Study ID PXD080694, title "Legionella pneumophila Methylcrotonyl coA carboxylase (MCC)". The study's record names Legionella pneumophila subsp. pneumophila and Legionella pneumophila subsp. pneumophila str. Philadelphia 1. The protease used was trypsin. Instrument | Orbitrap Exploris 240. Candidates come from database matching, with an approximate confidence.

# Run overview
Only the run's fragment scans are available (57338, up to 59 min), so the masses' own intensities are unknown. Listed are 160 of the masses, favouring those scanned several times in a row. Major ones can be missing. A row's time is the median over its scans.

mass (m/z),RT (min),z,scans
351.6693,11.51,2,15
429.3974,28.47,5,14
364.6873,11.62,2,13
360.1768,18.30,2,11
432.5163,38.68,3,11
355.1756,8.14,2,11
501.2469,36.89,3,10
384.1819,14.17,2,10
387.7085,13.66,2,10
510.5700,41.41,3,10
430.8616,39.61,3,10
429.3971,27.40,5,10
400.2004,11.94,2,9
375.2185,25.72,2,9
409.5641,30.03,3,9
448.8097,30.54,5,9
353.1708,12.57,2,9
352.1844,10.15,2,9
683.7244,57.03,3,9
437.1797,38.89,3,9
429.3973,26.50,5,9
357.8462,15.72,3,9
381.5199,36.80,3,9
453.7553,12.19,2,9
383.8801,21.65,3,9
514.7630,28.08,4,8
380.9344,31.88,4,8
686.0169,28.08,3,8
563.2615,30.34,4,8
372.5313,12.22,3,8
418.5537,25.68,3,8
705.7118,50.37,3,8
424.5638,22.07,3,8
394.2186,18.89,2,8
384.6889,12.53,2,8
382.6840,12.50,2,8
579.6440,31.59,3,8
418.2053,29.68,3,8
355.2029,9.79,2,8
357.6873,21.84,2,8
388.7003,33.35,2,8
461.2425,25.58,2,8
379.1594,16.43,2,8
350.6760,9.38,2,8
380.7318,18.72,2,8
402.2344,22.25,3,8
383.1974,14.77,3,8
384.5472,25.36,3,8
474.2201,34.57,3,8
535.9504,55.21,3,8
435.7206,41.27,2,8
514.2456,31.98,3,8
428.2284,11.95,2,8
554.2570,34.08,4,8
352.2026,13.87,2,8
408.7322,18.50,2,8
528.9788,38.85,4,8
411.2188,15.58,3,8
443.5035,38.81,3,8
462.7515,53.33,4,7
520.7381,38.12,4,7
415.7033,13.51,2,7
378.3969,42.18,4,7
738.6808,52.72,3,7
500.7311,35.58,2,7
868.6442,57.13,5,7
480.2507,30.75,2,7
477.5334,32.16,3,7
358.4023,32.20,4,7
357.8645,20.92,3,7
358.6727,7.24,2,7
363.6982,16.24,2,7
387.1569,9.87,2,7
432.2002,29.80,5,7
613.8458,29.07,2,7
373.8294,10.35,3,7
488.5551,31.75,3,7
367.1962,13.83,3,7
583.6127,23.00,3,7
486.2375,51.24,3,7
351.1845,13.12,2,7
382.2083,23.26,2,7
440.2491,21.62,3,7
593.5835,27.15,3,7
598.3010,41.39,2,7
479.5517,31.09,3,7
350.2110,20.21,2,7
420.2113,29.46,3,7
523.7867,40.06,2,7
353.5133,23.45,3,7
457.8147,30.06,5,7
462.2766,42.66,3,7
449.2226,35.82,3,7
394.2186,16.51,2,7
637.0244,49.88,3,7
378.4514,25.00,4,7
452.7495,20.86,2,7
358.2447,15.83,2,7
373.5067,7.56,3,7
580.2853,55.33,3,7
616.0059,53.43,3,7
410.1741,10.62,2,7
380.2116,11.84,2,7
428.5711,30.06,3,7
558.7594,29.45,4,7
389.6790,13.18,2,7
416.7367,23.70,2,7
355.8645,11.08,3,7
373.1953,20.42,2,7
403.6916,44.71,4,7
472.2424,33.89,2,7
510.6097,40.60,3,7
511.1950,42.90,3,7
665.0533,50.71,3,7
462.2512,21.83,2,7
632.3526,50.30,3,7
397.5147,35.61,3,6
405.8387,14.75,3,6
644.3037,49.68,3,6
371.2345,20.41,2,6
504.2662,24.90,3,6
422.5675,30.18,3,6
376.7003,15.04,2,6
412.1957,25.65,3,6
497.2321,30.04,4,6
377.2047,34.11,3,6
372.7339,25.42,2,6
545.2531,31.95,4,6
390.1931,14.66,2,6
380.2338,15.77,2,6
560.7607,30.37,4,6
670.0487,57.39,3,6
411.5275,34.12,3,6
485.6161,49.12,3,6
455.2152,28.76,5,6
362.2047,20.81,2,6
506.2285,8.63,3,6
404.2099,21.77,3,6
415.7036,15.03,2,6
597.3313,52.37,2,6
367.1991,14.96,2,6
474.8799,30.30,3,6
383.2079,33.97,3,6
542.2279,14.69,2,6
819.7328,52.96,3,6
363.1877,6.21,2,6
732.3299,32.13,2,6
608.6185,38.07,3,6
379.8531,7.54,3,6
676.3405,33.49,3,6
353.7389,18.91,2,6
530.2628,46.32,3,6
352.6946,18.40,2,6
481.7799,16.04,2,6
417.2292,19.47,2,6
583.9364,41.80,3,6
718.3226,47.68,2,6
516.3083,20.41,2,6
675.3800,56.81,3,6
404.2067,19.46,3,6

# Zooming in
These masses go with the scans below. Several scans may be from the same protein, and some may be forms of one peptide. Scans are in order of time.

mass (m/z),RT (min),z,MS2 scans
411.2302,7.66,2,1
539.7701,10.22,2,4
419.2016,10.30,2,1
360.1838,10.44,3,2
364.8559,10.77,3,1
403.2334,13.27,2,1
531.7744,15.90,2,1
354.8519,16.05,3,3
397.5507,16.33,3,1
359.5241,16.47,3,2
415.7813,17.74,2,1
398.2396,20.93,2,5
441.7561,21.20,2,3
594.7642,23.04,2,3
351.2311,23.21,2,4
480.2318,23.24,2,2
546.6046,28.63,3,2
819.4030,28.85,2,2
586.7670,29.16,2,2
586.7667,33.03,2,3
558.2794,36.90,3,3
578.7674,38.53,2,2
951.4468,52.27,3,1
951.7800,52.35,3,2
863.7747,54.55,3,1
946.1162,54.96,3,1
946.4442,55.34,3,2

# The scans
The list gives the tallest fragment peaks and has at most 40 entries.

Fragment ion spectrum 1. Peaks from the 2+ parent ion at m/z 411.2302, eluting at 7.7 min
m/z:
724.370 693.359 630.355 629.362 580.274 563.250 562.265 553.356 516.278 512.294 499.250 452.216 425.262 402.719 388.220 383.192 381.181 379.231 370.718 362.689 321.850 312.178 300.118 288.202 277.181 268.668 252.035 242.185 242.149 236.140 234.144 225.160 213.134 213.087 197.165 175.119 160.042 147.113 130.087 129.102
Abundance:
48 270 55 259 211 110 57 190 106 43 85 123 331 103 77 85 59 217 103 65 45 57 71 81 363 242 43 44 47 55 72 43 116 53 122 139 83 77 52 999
Peptide: KLQAM[Oxidation]SK (confidence 0.99)
Protein: Chaperonin GroEL (groEL, Q5ZXP3)
Explained peaks: 129.10 y1-H2O, 130.09 y1-NH3, 147.11 y1, 225.16 b2-NH3, 234.14 y2, 242.19 b2, 379.23 precursor-CH4SO++, 381.18 y3, 388.22 y4-CH4SO, 402.72 precursor-NH3++, 452.22 y4, 516.28 y5-CH4SO, 562.27 y5-H2O, 563.25 y5-NH3, 580.27 y5, 629.36 y6-CH4SO, 693.36 y6

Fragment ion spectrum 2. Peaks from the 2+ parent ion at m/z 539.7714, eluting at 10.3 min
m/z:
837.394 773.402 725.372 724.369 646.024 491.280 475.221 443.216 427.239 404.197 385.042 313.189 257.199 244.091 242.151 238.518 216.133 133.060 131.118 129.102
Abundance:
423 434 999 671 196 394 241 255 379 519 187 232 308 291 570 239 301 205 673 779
Peptide: LQAM[Oxidation]SKPC[Carbamidomethyl]K (confidence 0.90)
Protein: Chaperonin GroEL (groEL, Q5ZXP3)
Explained peaks: 129.10 y1-H2O, 242.15 b2, 313.19 b3, 404.20 y3, 773.40 y7-CH4SO, 837.39 y7

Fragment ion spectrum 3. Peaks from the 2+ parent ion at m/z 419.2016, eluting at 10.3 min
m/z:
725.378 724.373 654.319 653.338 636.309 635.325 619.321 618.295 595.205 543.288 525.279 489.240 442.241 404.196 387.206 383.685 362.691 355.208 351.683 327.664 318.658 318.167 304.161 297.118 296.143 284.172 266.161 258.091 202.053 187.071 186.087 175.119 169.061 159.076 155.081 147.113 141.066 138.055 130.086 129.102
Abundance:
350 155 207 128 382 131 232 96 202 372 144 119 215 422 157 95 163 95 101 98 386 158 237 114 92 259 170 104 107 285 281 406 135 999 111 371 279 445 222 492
Peptide: AM[Oxidation]SKPC[Carbamidomethyl]K (confidence 0.85)
Protein: Chaperonin GroEL (groEL, Q5ZXP3)
Explained peaks: 129.10 y1-H2O, 130.09 y1-NH3, 147.11 y1, 155.08 b2-CH4SO, 351.68 y6-CH4SO++, 383.69 y6++, 404.20 y3, 619.32 y5

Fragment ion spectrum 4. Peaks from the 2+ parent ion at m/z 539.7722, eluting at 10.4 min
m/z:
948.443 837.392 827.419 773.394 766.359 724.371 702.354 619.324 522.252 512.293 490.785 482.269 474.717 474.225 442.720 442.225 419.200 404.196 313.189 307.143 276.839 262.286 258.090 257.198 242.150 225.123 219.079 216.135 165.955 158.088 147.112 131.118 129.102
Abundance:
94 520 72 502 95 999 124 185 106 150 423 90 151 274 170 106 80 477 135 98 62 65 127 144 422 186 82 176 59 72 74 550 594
Same precursor as scan 2 and at about the same time. Recurring here: that scan's b2, b3, y3 and y7.
Peptide: LQAM[Oxidation]SKPC[Carbamidomethyl]K (confidence 0.99)
Protein: Chaperonin GroEL (groEL, Q5ZXP3)
Explained peaks: 129.10 y1-H2O, 147.11 y1, 225.12 b2-NH3, 242.15 b2, 307.14 y2, 313.19 b3, 404.20 y3, 419.20 y7++, 474.23 y8-H2O++, 474.72 y8-NH3++, 619.32 y5, 766.36 y6, 773.39 y7-CH4SO, 837.39 y7

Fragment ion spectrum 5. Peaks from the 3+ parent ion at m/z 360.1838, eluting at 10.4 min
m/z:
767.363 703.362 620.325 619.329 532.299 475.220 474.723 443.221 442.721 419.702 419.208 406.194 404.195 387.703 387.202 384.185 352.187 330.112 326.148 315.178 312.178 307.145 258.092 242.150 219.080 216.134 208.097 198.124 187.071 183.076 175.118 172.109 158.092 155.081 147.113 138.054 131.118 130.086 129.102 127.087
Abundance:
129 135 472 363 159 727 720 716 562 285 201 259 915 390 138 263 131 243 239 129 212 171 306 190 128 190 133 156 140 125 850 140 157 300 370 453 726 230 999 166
The same neutral mass as scan 4, in a different charge state and at about the same time. Shared peaks include that scan's b2, y1, y2, y3, y5 and y7++.
Peptide: LQAM[Oxidation]SKPC[Carbamidomethyl]K (confidence 0.99)
Protein: Chaperonin GroEL (groEL, Q5ZXP3)
Explained peaks: 129.10 y1-H2O, 130.09 y1-NH3, 147.11 y1, 242.15 b2, 307.15 y2, 387.20 y7-CH4SO++, 404.20 y3, 419.21 y7++, 474.72 y8-NH3++, 532.30 y4, 619.33 y5

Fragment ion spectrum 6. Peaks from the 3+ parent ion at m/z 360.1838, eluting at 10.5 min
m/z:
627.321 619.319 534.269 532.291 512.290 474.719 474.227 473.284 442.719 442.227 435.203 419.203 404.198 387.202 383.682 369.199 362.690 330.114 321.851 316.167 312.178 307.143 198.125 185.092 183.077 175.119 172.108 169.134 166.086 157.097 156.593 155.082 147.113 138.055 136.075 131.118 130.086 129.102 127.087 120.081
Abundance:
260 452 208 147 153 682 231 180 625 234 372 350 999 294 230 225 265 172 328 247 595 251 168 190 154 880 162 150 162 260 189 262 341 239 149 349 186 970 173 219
Same precursor as scan 5 and at about the same time. The peaks in common include that scan's y1, y2, y3, y4, y5 and y7++.
Peptide: LQAM[Oxidation]SKPC[Carbamidomethyl]K (confidence 0.99)
Protein: Chaperonin GroEL (groEL, Q5ZXP3)
Explained peaks: 129.10 y1-H2O, 130.09 y1-NH3, 147.11 y1, 307.14 y2, 383.68 y6++, 387.20 y7-CH4SO++, 404.20 y3, 419.20 y7++, 474.23 y8-H2O++, 474.72 y8-NH3++, 532.29 y4, 619.32 y5

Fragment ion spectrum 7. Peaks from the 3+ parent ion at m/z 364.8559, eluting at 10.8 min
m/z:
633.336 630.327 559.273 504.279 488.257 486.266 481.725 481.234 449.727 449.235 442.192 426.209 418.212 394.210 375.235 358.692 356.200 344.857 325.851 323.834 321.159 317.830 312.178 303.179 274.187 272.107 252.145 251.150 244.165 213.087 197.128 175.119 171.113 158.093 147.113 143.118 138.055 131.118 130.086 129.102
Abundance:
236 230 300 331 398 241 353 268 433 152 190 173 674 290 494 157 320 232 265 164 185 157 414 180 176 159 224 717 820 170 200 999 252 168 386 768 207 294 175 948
Compared with scan 4, this peptide measures about 14.02 Da heavier. Recurring here: that scan's y1. Shifted by that mass, divided by the ion's charge: scan 4's y2 to 321.16, y3 to 418.21, y5 to 633.34, y7++ to 426.21.
Peptide: LQAM[Oxidation]SKPC[Propionamide]K (confidence 0.90)
Protein: Chaperonin GroEL (groEL, Q5ZXP3)
Explained peaks: 129.10 y1-H2O, 130.09 y1-NH3, 147.11 y1, 321.16 y2, 394.21 y7-CH4SO++, 418.21 y3, 426.21 y7++, 481.23 y8-H2O++, 481.73 y8-NH3++, 633.34 y5

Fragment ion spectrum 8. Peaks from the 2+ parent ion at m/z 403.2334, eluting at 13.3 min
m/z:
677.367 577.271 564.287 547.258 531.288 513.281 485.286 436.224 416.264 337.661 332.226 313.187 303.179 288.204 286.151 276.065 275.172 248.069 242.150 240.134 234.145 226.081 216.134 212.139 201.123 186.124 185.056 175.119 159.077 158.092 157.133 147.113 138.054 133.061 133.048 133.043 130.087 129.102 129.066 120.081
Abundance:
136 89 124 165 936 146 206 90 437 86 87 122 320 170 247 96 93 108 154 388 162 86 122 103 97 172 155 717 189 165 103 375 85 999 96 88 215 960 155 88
Compared with scan 1, the neutral mass is about 15.99 Da lighter. Shared peaks include scan 1's y1 and y2. Moved by the same mass: scan 1's y4 to 436.22, y5 to 564.29, y6 to 677.37.
Peptide: KLQAMSK (confidence 0.99)
Protein: Chaperonin GroEL (groEL, Q5ZXP3)
Explained peaks: 129.10 y1-H2O, 130.09 y1-NH3, 147.11 y1, 212.14 b4-H2O++, 216.13 y2-H2O, 234.15 y2, 436.22 y4, 547.26 y5-NH3, 564.29 y5, 677.37 y6

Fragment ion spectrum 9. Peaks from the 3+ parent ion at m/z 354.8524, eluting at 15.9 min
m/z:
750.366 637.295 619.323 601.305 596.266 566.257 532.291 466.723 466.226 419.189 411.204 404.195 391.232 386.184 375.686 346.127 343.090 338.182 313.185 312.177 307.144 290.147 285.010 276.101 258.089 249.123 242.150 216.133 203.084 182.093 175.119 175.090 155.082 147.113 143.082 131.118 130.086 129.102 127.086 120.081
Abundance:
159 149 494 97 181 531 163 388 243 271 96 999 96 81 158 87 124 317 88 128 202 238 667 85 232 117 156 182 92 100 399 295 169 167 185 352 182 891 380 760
Against scan 2, this peptide measures about 15.99 Da lighter. Shared peaks include scan 2's b2, b3 and y3.
Peptide: LQAMSKPC[Carbamidomethyl]K (confidence 0.99)
Protein: Chaperonin GroEL (groEL, Q5ZXP3)
Explained peaks: 129.10 y1-H2O, 130.09 y1-NH3, 147.11 y1, 242.15 b2, 307.14 y2, 313.19 b3, 375.69 y6++, 386.18 y3-H2O, 404.20 y3, 411.20 y7++, 466.23 y8-H2O++, 466.72 y8-NH3++, 532.29 y4, 601.31 y5-H2O, 619.32 y5, 750.37 y6

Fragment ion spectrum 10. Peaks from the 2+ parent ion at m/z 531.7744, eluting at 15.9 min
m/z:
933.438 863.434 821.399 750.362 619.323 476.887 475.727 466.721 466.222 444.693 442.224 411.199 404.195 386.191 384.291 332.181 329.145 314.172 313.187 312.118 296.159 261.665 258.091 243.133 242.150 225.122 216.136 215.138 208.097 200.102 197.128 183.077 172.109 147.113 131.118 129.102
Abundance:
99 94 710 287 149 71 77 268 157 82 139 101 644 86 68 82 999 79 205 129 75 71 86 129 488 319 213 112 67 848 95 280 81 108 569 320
Same neutral mass as scan 9, in a different charge state and at about the same time. Shared peaks include scan 9's b2, b3, y1, y3, y5, y6 and y7++.
Peptide: LQAMSKPC[Carbamidomethyl]K (confidence 0.99)
Protein: Chaperonin GroEL (groEL, Q5ZXP3)
Explained peaks: 129.10 y1-H2O, 147.11 y1, 172.11 QA-CO internal, 200.10 QA internal, 216.14 SK internal, 225.12 b2-NH3, 242.15 b2, 258.09 PC[Carbamidomethyl] internal, 296.16 b3-NH3, 313.19 b3, 404.20 y3, 411.20 y7++, 466.72 y8-NH3++, 619.32 y5, 750.36 y6, 821.40 y7

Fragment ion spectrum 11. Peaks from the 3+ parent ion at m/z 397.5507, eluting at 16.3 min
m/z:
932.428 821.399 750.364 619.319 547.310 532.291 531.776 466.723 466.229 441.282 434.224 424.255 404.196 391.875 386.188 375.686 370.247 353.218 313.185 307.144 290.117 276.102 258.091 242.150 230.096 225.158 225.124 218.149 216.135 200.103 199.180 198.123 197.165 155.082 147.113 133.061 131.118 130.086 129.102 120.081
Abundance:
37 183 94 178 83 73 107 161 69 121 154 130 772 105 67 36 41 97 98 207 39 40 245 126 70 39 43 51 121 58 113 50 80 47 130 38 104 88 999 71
Relative to scan 9, the neutral mass is about 128.09 Da heavier. Shared peaks include scan 9's y1, y2, y3, y4, y5, y6 and y6++. Moved by the same mass: scan 9's b2 to 370.25 (b3 here), b3 to 441.28 (b4 here).
Peptide: KLQAMSKPC[Carbamidomethyl]K (confidence 0.99)
Protein: Chaperonin GroEL (groEL, Q5ZXP3)
Explained peaks: 129.10 y1-H2O, 130.09 y1-NH3, 147.11 y1, 198.12 SK-H2O internal, 200.10 QA internal, 216.14 SK internal, 225.16 b2-NH3, 230.10 PC[Carbamidomethyl]-CO internal, 242.15 LQ internal, 258.09 PC[Carbamidomethyl] internal, 290.12 y2-NH3, 307.14 y2, 313.19 LQA internal, 353.22 b3-NH3, 370.25 b3, 375.69 y6++, 386.19 y3-H2O, 391.88 precursor-NH3+++, 404.20 y3, 424.26 b4-NH3, 441.28 b4, 466.23 y8-H2O++, 466.72 y8-NH3++, 531.78 y9++, 532.29 y4, 619.32 y5, 750.36 y6, 821.40 y7, 932.43 y8-NH3

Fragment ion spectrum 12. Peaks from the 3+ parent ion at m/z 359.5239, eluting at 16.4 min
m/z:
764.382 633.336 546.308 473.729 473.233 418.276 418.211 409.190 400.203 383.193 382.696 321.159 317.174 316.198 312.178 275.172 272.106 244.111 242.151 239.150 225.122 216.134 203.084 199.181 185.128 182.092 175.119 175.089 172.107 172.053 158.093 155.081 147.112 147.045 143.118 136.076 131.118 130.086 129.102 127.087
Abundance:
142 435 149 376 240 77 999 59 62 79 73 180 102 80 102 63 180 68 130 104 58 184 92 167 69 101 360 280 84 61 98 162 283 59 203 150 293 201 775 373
Against scan 9, this peptide measures about 14.01 Da heavier. Shared peaks include that scan's b2 and y1. Shifted by that mass: scan 9's y2 to 321.16, y3 to 418.21, y4 to 546.31, y5 to 633.34, y6 to 764.38.
Peptide: LQAMSKPC[Propionamide]K (confidence 0.90)
Protein: Chaperonin GroEL (groEL, Q5ZXP3)
Explained peaks: 129.10 y1-H2O, 130.09 y1-NH3, 147.11 y1, 175.09 AM-CO internal, 203.08 AM internal, 216.13 SK internal, 225.12 b2-NH3, 242.15 b2, 244.11 PC[Propionamide]-CO internal, 272.11 PC[Propionamide] internal, 317.17 y5++, 321.16 y2, 382.70 y6++, 400.20 y3-H2O, 418.21 y3, 473.23 y8-H2O++, 473.73 y8-NH3++, 546.31 y4, 633.34 y5, 764.38 y6

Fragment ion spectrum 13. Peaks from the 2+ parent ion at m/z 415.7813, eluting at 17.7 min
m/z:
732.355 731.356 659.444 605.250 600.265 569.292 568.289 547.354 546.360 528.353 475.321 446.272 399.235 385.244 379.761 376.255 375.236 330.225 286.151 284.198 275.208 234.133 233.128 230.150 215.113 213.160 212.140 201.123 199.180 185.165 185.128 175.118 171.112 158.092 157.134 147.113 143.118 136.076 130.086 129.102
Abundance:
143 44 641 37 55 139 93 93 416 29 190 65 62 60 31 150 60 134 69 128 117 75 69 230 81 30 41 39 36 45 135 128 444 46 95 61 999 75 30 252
Peptide: AVLAVTKK picked at isotope +1 (confidence 0.99)
Protein: Chaperonin GroEL (groEL, Q5ZXP3)
Explained peaks: 129.10 y1-H2O, 130.09 y1-NH3, 143.12 a2, 147.11 y1, 157.13 LA-CO internal, 171.11 b2, 185.13 LA internal, 185.17 VL-CO internal, 201.12 VT internal, 212.14 TK-H2O internal, 213.16 VL internal, 230.15 TK internal, 275.21 y2, 284.20 b3, 330.23 y6++, 376.26 y3, 379.76 y7++, 385.24 LAVT internal, 475.32 y4, 528.35 y5-H2O, 546.36 y5, 659.44 y6

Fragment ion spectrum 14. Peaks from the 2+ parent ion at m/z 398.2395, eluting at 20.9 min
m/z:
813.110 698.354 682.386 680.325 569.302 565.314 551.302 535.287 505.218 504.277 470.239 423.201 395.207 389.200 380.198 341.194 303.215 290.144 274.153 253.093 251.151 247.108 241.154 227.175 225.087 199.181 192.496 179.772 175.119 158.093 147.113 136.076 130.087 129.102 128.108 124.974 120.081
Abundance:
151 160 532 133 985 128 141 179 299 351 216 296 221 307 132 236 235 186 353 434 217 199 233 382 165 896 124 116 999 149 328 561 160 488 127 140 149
Peptide: ILVEGHK (confidence 0.99)
Protein: Chaperonin GroEL (groEL, Q5ZXP3)
Explained peaks: 129.10 y1-H2O, 130.09 y1-NH3, 147.11 y1, 199.18 a2, 227.18 b2, 341.19 y3, 423.20 VEGH internal, 470.24 y4, 551.30 y5-H2O, 569.30 y5, 682.39 y6

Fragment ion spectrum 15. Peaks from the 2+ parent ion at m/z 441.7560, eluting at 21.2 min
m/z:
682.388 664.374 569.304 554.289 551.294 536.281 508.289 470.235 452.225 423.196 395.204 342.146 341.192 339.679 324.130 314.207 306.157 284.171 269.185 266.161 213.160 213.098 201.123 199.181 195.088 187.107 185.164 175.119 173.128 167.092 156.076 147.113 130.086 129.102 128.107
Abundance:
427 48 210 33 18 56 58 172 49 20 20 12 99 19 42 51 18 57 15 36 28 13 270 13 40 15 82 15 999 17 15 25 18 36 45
Compared with scan 14, the neutral mass is about 87.03 Da heavier. The peaks in common include scan 14's y1, y3, y4, y5 and y6. Shifted by that mass: that scan's b2 to 314.21 (b3 here).
Peptide: SILVEGHK (confidence 0.99)
Protein: Chaperonin GroEL (groEL, Q5ZXP3)
Explained peaks: 129.10 y1-H2O, 130.09 y1-NH3, 147.11 y1, 167.09 GH-CO internal, 173.13 a2, 185.16 LV-CO internal, 195.09 GH internal, 201.12 b2, 213.16 LV internal, 266.16 y2-H2O, 284.17 y2, 314.21 b3, 324.13 EGH internal, 341.19 y3, 423.20 VEGH internal, 452.23 y4-H2O, 470.24 y4, 551.29 y5-H2O, 569.30 y5, 664.37 y6-H2O, 682.39 y6

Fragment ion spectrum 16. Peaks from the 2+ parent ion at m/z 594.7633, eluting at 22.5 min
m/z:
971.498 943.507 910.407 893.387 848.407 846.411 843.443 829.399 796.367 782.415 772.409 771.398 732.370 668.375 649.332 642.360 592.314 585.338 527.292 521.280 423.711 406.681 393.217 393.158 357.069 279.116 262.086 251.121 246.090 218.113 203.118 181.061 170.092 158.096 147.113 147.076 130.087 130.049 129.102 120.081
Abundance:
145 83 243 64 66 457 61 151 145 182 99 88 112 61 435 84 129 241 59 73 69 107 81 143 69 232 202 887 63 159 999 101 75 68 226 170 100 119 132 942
Peptide: FMNM[Oxidation]GAQM[Oxidation]VK (confidence 0.99)
Protein: Chaperonin GroEL (groEL, Q5ZXP3)
Explained peaks: 120.08 imm F, 129.10 y1-H2O, 130.09 y1-NH3, 147.11 y1, 246.09 MN internal, 251.12 a2, 262.09 NM[Oxidation] internal, 279.12 b2, 393.16 b3, 393.22 y3, 521.28 y4, 585.34 y6-CH4SO, 592.31 y5, 649.33 y6, 732.37 y7-CH4SO, 796.37 y7, 846.41 y8-CH4SO, 893.39 y8-NH3, 910.41 y8

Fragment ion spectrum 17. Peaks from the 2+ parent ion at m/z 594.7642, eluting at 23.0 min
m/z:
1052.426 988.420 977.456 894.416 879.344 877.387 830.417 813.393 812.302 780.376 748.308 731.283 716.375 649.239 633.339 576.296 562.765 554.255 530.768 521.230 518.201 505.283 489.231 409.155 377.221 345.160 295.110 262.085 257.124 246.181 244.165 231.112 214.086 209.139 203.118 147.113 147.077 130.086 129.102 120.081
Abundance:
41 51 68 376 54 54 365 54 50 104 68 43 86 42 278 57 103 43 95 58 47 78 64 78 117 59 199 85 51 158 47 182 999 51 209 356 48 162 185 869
Peptide: FM[Oxidation]NM[Oxidation]GAQMVK (confidence 0.99)
Protein: Chaperonin GroEL (groEL, Q5ZXP3)
Explained peaks: 120.08 imm F, 129.10 y1-H2O, 130.09 y1-NH3, 147.11 y1, 231.11 b2-CH4SO, 246.18 y2, 257.12 GAQ internal, 262.09 M[Oxidation]N internal, 295.11 b2, 377.22 y3, 409.16 b3, 489.23 y9-CH4SO++, 505.28 y4, 521.23 y9++, 562.77 precursor-CH4SO++, 633.34 y6, 716.38 y7-CH4SO, 748.31 b7-CH4SO, 780.38 y7, 812.30 b7, 830.42 y8-CH4SO, 877.39 y8-NH3, 879.34 b8-CH4SO, 894.42 y8, 977.46 y9-CH4SO

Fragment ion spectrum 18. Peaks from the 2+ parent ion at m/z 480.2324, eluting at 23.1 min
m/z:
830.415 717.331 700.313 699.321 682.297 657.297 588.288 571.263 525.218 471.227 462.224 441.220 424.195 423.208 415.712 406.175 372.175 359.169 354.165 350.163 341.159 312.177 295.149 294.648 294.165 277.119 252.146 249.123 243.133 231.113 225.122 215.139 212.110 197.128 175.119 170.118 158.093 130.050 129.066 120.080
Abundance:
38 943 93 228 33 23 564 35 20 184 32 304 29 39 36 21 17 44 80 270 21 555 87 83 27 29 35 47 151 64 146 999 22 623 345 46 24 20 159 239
Peptide: EIEFEHR (confidence 0.99)
Protein: Chaperonin GroEL (groEL, Q5ZXP3)
Explained peaks: 120.08 imm F, 158.09 y1-NH3, 175.12 y1, 215.14 a2, 225.12 b2-H2O, 243.13 b2, 249.12 EF-CO internal, 277.12 EF internal, 294.17 y2-H2O, 294.65 y4++, 295.15 y2-NH3, 312.18 y2, 350.16 y5-H2O++, 354.17 b3-H2O, 359.17 y5++, 372.18 b3, 415.71 y6++, 423.21 y3-H2O, 424.20 y3-NH3, 441.22 y3, 471.23 precursor-H2O++, 571.26 y4-NH3, 588.29 y4, 699.32 y5-H2O, 717.33 y5, 830.42 y6

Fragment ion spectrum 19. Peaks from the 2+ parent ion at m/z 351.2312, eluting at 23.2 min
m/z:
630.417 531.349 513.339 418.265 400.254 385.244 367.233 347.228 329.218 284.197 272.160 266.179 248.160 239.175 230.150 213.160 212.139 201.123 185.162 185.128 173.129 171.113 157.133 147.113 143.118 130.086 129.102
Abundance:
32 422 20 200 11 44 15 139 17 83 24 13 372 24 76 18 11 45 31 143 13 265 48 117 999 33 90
Peptide: AVLAVTK (confidence 0.99)
Protein: Chaperonin GroEL (groEL, Q5ZXP3)
Explained peaks: 129.10 y1-H2O, 130.09 y1-NH3, 143.12 a2, 147.11 y1, 157.13 LA-CO internal, 171.11 b2, 185.13 LA internal, 201.12 y4-NH3++, 213.16 VL internal, 230.15 y2-H2O, 248.16 y2, 266.18 y5++, 272.16 AVT internal, 284.20 b3, 329.22 y3-H2O, 347.23 y3, 385.24 LAVT internal, 400.25 y4-H2O, 418.27 y4, 513.34 y5-H2O, 531.35 y5, 630.42 y6

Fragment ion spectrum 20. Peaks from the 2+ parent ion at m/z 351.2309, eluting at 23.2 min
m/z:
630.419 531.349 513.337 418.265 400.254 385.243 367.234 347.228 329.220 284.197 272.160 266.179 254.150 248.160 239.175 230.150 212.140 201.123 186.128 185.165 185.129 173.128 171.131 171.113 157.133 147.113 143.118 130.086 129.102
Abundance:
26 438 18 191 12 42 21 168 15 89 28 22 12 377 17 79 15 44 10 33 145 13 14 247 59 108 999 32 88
Same precursor as scan 19 and at about the same time. The peaks in common include that scan's b3, y1, y2, y3, y4, y5, y5++ and y6.
Peptide: AVLAVTK (confidence 0.99)
Protein: Chaperonin GroEL (groEL, Q5ZXP3)
Explained peaks: 129.10 y1-H2O, 130.09 y1-NH3, 143.12 a2, 147.11 y1, 157.13 LA-CO internal, 171.11 b2, 185.13 LA internal, 201.12 y4-NH3++, 230.15 y2-H2O, 248.16 y2, 254.15 AVT-H2O internal, 266.18 y5++, 272.16 AVT internal, 284.20 b3, 329.22 y3-H2O, 347.23 y3, 385.24 LAVT internal, 400.25 y4-H2O, 418.27 y4, 513.34 y5-H2O, 531.35 y5, 630.42 y6

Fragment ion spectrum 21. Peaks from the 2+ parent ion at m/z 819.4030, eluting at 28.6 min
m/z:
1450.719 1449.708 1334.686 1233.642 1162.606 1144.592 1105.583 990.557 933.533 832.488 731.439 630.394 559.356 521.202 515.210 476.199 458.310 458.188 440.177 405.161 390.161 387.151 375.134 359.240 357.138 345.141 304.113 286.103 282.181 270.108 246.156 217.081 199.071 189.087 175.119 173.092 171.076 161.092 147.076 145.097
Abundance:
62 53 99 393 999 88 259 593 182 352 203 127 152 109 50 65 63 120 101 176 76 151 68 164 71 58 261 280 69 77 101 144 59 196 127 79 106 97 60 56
Peptide: TSDTAGDGTTTATVLAR (confidence 0.99)
Protein: Chaperonin GroEL (groEL, Q5ZXP3)
Explained peaks: 145.10 TA-CO internal, 161.09 a2, 171.08 b2-H2O, 173.09 TA internal, 175.12 y1, 189.09 b2, 199.07 DT-H2O internal, 217.08 DT internal, 246.16 y2, 286.10 b3-H2O, 304.11 b3, 345.14 DTAG internal, 359.24 y3, 387.15 b4-H2O, 405.16 b4, 458.19 b5-H2O, 458.31 y4, 476.20 b5, 515.21 b6-H2O, 559.36 y5, 630.39 y6, 731.44 y7, 832.49 y8, 933.53 y9, 990.56 y10, 1105.58 y11, 1144.59 y12-H2O, 1162.61 y12, 1233.64 y13, 1334.69 y14, 1449.71 y15, 1450.72 y15 isotope

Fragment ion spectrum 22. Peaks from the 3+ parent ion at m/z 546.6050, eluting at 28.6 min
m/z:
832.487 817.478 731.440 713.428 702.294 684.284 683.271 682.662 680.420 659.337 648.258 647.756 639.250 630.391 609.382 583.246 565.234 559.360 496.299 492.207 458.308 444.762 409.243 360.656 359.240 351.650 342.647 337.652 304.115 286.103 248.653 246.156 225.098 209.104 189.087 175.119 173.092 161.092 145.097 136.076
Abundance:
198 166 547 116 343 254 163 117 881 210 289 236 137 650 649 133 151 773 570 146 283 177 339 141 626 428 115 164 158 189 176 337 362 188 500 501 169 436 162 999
The same neutral mass as scan 21, in a different charge state and at about the same time. Recurring here: that scan's y1, y2, y3, y4, y5, y6, y7 and y8.
Peptide: TSDTAGDGTTTATVLAR (confidence 0.99)
Protein: Chaperonin GroEL (groEL, Q5ZXP3)
Explained peaks: 145.10 TA-CO internal, 161.09 a2, 173.09 TA internal, 175.12 y1, 189.09 b2, 246.16 y2, 286.10 b3-H2O, 304.12 b3, 359.24 y3, 458.31 y4, 559.36 y5, 630.39 y6, 659.34 y14-NH3++, 713.43 y7-H2O, 731.44 y7, 832.49 y8

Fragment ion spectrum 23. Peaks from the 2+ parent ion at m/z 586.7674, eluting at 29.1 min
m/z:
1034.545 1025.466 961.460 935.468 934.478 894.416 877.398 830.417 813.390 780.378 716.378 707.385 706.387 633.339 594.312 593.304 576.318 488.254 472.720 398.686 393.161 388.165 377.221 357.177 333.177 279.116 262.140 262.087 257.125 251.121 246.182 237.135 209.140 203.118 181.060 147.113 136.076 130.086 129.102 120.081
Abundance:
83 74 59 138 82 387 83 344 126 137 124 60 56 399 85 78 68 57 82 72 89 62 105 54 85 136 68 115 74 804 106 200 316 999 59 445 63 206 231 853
Compared with scan 16, this peptide measures about 15.99 Da lighter. Shared peaks include scan 16's b2, b3 and y1. Shifted by that mass: scan 16's y3 to 377.22, y5 to 576.32, y6 to 633.34, y7 to 780.38, y8 to 894.42.
Peptide: FMNM[Oxidation]GAQMVK (confidence 0.99)
Protein: Chaperonin GroEL (groEL, Q5ZXP3)
Explained peaks: 120.08 imm F, 129.10 y1-H2O, 130.09 y1-NH3, 147.11 y1, 246.18 y2, 251.12 a2, 257.13 GAQ internal, 262.09 NM[Oxidation] internal, 279.12 b2, 377.22 y3, 388.17 GAQM internal, 393.16 b3, 488.25 y4-NH3, 576.32 y5, 633.34 y6, 716.38 y7-CH4SO, 780.38 y7, 830.42 y8-CH4SO, 877.40 y8-NH3, 894.42 y8, 961.46 y9-CH4SO, 1025.47 y9

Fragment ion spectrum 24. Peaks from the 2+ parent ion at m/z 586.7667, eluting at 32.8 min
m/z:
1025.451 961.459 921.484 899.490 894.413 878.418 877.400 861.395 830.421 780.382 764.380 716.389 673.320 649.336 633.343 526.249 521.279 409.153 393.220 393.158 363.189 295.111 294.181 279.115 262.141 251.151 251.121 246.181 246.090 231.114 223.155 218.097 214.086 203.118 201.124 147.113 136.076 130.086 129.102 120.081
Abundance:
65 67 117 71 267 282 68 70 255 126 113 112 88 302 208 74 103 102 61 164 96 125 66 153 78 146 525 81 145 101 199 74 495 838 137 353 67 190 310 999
The same precursor as scan 23, but 4 min later. A modification may sit on another residue here, which would move the fragments between the two sites. Recurring here: scan 23's b2, b3, y1, y2, y7, y8 and y9.
Peptide: FMNMGAQM[Oxidation]VK (confidence 0.95)
Protein: Chaperonin GroEL (groEL, Q5ZXP3)
Explained peaks: 120.08 imm F, 129.10 y1-H2O, 130.09 y1-NH3, 147.11 y1, 218.10 MN-CO internal, 246.09 MN internal, 246.18 y2, 251.12 a2, 279.12 b2, 393.16 b3, 393.22 y3, 521.28 y4, 649.34 y6, 780.38 y7, 830.42 y8-CH4SO, 877.40 y8-NH3, 894.41 y8, 961.46 y9-CH4SO, 1025.45 y9
Looks chimeric with: VENKDHHLIFYTDK/3 at m/z 586.97, with 262.14 y2, 363.19 y3, 526.25 y4, 673.32 y5, 899.49 y7

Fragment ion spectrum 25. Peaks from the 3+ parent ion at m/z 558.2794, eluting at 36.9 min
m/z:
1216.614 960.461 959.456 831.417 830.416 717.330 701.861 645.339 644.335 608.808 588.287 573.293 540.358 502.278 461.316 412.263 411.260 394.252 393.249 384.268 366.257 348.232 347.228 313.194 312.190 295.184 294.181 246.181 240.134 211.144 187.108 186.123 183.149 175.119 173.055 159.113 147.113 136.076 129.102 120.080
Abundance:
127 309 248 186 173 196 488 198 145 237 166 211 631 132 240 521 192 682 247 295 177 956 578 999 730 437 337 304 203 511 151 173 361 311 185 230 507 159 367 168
Peptide: DGVSVAK[Carbamidomethyl]EIEFEHR (confidence 0.35)
Protein: Chaperonin GroEL (groEL, Q5ZXP3), if the peptide is right
Explained peaks: 120.08 imm F, 173.06 b2, 175.12 y1, 588.29 y4, 717.33 y5, 830.42 y6, 959.46 y7

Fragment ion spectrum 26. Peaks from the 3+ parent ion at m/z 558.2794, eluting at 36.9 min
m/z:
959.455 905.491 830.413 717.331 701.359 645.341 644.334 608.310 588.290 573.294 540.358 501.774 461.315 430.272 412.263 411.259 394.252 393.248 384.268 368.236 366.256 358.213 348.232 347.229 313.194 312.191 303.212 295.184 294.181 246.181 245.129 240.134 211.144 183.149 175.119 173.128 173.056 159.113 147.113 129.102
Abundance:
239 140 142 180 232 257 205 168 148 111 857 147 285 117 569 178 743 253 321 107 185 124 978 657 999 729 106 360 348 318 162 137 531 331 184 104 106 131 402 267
Peptide: DGVSVAK[Carbamidomethyl]EIEFEHR (confidence 0.40)
Protein: Chaperonin GroEL (groEL, Q5ZXP3), if the peptide is right
Explained peaks: 173.06 b2, 175.12 y1, 588.29 y4, 608.31 y9++, 701.36 y11++, 717.33 y5, 830.41 y6, 959.46 y7

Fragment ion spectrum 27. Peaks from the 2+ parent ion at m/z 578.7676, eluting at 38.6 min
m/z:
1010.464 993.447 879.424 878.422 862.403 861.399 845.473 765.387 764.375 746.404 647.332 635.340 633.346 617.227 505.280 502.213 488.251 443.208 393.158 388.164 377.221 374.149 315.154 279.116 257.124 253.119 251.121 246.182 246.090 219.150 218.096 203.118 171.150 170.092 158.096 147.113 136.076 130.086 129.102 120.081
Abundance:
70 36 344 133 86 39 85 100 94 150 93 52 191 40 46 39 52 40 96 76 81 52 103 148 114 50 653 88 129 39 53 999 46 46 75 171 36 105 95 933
Relative to scan 24, this peptide measures about 16.00 Da lighter. Recurring here: scan 24's b2, b3, y1 and y2. Shifted by that mass: that scan's y3 to 377.22, y4 to 505.28, y7 to 764.38, y8 to 878.42.
Peptide: FMNMGAQMVK (confidence 0.99)
Protein: Chaperonin GroEL (groEL, Q5ZXP3)
Explained peaks: 120.08 imm F, 129.10 y1-H2O, 130.09 y1-NH3, 147.11 y1, 218.10 MN-CO internal, 246.09 MN internal, 246.18 y2, 251.12 a2, 257.12 GAQ internal, 279.12 b2, 374.15 NMGA internal, 377.22 y3, 388.16 MGAQ internal, 393.16 b3, 488.25 y4-NH3, 505.28 y4, 764.38 y7, 861.40 y8-NH3, 878.42 y8

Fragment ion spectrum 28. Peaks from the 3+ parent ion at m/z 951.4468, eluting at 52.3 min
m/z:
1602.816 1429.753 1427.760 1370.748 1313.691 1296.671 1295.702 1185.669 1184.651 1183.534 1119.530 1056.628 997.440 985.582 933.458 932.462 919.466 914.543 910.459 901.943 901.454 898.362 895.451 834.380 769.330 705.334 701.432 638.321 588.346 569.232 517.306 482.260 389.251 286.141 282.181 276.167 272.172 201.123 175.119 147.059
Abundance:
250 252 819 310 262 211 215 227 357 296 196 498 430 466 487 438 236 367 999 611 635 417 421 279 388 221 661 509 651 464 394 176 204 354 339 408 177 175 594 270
Peptide: EGVITVEDGNGLENELSVVEGM[Oxidation]QFDR (confidence 0.60)
Protein: Chaperonin GroEL (groEL, Q5ZXP3), if the peptide is right
Explained peaks: 175.12 y1, 286.14 b3, 482.26 b5-H2O, 705.33 y6-CH4SO, 769.33 y6, 898.36 y7, 997.44 y8, 1183.53 y10

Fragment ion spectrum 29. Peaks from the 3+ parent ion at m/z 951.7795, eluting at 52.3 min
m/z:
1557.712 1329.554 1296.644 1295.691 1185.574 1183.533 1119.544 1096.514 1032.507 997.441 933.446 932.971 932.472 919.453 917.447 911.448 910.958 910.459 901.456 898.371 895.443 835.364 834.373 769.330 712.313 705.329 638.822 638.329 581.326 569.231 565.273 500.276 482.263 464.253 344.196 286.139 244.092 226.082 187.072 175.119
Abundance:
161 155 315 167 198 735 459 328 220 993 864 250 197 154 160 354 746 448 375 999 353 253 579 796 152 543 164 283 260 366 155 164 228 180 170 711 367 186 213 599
Peptide: EGVITVEDGNGLENELSVVEGM[Oxidation]QFDR picked at isotope +1 (confidence 0.75); or EGVITVEDGN[Deamidated]GLENELSVVEGM[Oxidation]QFDR (confidence 0.15)
The 1 Da shift has two readings: isotope or deamidation.
Protein: Chaperonin GroEL (groEL, Q5ZXP3)
Explained peaks, assuming the first: 175.12 y1, 187.07 b2, 226.08 EN-H2O internal, 244.09 EN internal, 286.14 b3, 482.26 b5-H2O, 500.28 b5, 565.27 y4, 581.33 b6-H2O, 705.33 y6-CH4SO, 712.31 y5, 769.33 y6, 834.37 y7-CH4SO, 898.37 y7, 933.45 y8-CH4SO, 997.44 y8, 1032.51 y9-CH4SO, 1096.51 y9, 1119.54 y10-CH4SO, 1183.53 y10, 1296.64 y11

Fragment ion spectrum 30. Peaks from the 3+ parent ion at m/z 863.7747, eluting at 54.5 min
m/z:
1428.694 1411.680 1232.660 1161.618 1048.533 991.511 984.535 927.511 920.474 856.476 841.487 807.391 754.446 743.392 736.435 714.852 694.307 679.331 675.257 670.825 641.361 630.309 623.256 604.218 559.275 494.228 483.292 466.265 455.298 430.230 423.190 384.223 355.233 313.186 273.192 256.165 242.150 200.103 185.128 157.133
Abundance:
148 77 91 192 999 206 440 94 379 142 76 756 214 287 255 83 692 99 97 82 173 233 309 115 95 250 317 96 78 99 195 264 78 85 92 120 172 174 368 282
Peptide: AIAQVGTISANSDEAIGAIIAEAM[Oxidation]EK (confidence 0.99)
Protein: Chaperonin GroEL (groEL, Q5ZXP3)
Explained peaks: 157.13 a2, 185.13 b2, 200.10 AQ internal, 242.15 AIG internal, 256.17 b3, 313.19 IAQ internal, 355.23 IGAI internal, 384.22 b4, 423.19 y3, 430.23 y4-CH4SO, 455.30 a5, 466.27 b5-NH3, 483.29 b5, 494.23 y4, 559.28 y5-CH4SO, 630.31 y6-CH4SO, 641.36 b7, 694.31 y6, 736.44 b8-H2O, 743.39 y7-CH4SO, 754.45 b8, 807.39 y7, 856.48 y8-CH4SO, 920.47 y8, 927.51 y9-CH4SO, 984.54 y10-CH4SO, 991.51 y9, 1048.53 y10, 1161.62 y11, 1232.66 y12, 1411.68 b15-NH3, 1428.69 b15

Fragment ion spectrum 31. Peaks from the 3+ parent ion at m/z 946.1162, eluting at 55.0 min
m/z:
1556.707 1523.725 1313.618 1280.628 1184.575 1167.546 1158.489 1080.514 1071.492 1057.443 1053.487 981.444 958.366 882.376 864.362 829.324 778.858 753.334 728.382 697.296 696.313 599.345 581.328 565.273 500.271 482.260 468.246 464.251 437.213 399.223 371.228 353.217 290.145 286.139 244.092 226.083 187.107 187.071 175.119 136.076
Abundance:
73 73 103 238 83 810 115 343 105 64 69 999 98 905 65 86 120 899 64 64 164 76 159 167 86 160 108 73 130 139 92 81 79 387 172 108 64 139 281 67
Peptide: EGVITVEDGNGLENELSVVEGMQFDR (confidence 0.98)
Protein: Chaperonin GroEL (groEL, Q5ZXP3)
Explained peaks: 175.12 y1, 187.07 b2, 187.11 SV internal, 226.08 EN-H2O internal, 244.09 EN internal, 286.14 b3, 290.15 y2, 371.23 a4, 399.22 b4, 437.21 y3, 482.26 b5-H2O, 500.27 b5, 565.27 y4, 581.33 b6-H2O, 599.35 b6, 696.31 y5, 728.38 b7, 753.33 y6, 864.36 y7-H2O, 882.38 y7, 981.44 y8, 1053.49 b11-H2O, 1071.49 b11, 1080.51 y9, 1167.55 y10, 1184.58 b12, 1280.63 y11, 1313.62 b13, 1523.73 y13, 1556.71 b15

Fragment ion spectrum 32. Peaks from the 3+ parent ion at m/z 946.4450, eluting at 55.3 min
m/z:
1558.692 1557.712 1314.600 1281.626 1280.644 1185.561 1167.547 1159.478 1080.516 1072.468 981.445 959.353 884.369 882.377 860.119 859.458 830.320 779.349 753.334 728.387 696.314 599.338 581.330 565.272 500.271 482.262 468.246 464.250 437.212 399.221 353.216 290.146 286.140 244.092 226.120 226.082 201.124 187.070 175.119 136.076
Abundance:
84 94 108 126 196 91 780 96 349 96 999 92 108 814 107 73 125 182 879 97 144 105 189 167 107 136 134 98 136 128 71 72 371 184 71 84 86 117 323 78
Relative to scan 31, the neutral mass is about 0.99 Da heavier. Shared peaks include scan 31's y4, y5, y6, y7, y8, y9, y10 and y11. Shifted by that mass: scan 31's b11 to 1072.47, b12 to 1185.56, b13 to 1314.60.
Peptide: EGVITVEDGN[Deamidated]GLENELSVVEGMQFDR (confidence 0.90)
Protein: Chaperonin GroEL (groEL, Q5ZXP3)
Explained peaks: 175.12 y1, 187.07 b2, 201.12 TV internal, 226.08 EN-H2O internal, 244.09 EN internal, 286.14 b3, 290.15 y2, 399.22 b4, 437.21 y3, 482.26 b5-H2O, 500.27 b5, 565.27 y4, 581.33 b6-H2O, 599.34 b6, 696.31 y5, 728.39 b7, 753.33 y6, 882.38 y7, 981.45 y8, 1072.47 b11, 1080.52 y9, 1167.55 y10, 1185.56 b12, 1280.64 y11, 1314.60 b13

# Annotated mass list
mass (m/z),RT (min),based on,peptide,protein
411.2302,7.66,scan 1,KLQAM[Oxidation]SK,groEL
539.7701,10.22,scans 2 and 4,LQAM[Oxidation]SKPC[Carbamidomethyl]K,groEL
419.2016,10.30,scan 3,AM[Oxidation]SKPC[Carbamidomethyl]K,groEL
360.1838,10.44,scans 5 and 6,LQAM[Oxidation]SKPC[Carbamidomethyl]K,groEL
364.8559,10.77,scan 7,LQAM[Oxidation]SKPC[Propionamide]K,groEL
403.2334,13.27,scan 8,KLQAMSK,groEL
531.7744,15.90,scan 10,LQAMSKPC[Carbamidomethyl]K,groEL
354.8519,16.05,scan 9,LQAMSKPC[Carbamidomethyl]K,groEL
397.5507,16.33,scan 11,KLQAMSKPC[Carbamidomethyl]K,groEL
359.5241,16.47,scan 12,LQAMSKPC[Propionamide]K,groEL
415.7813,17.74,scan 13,AVLAVTKK picked at isotope +1,groEL
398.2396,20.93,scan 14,ILVEGHK,groEL
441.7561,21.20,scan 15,SILVEGHK,groEL
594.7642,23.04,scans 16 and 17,FM[Oxidation]NM[Oxidation]GAQMVK,groEL
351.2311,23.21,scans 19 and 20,AVLAVTK,groEL
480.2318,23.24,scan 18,EIEFEHR,groEL
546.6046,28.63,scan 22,TSDTAGDGTTTATVLAR,groEL
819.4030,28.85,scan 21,TSDTAGDGTTTATVLAR,groEL
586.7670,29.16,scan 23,FMNM[Oxidation]GAQMVK,groEL
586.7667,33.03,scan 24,FMNMGAQM[Oxidation]VK,groEL
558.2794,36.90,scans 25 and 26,DGVSVAK[Carbamidomethyl]EIEFEHR (only a guess),"groEL, if the peptide is right"
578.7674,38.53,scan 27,FMNMGAQMVK,groEL
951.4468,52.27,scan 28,EGVITVEDGNGLENELSVVEGM[Oxidation]QFDR (uncertain),"groEL, if the peptide is right"
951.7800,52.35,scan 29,EGVITVEDGNGLENELSVVEGM[Oxidation]QFDR picked at isotope +1 (uncertain),groEL
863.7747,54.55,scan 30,AIAQVGTISANSDEAIGAIIAEAM[Oxidation]EK,groEL
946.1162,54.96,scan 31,EGVITVEDGNGLENELSVVEGMQFDR,groEL
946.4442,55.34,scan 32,EGVITVEDGN[Deamidated]GLENELSVVEGMQFDR,groEL

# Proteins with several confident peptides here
- Scans 1, 2, 3, 4, 5, 6, 7, 8, 9, 10, 11, 12, 13, 14, 15, 16, 17, 18, 19, 20, 21, 22, 23, 24, 27, 29, 30, 31 and 32: 13 peptides of Chaperonin GroEL (groEL, Q5ZXP3). These scans cover residues 58-74, 80-104, 122-138, 142-167 and 171-196 of its 548 residues. Scans 25, 26 and 28 may belong here too.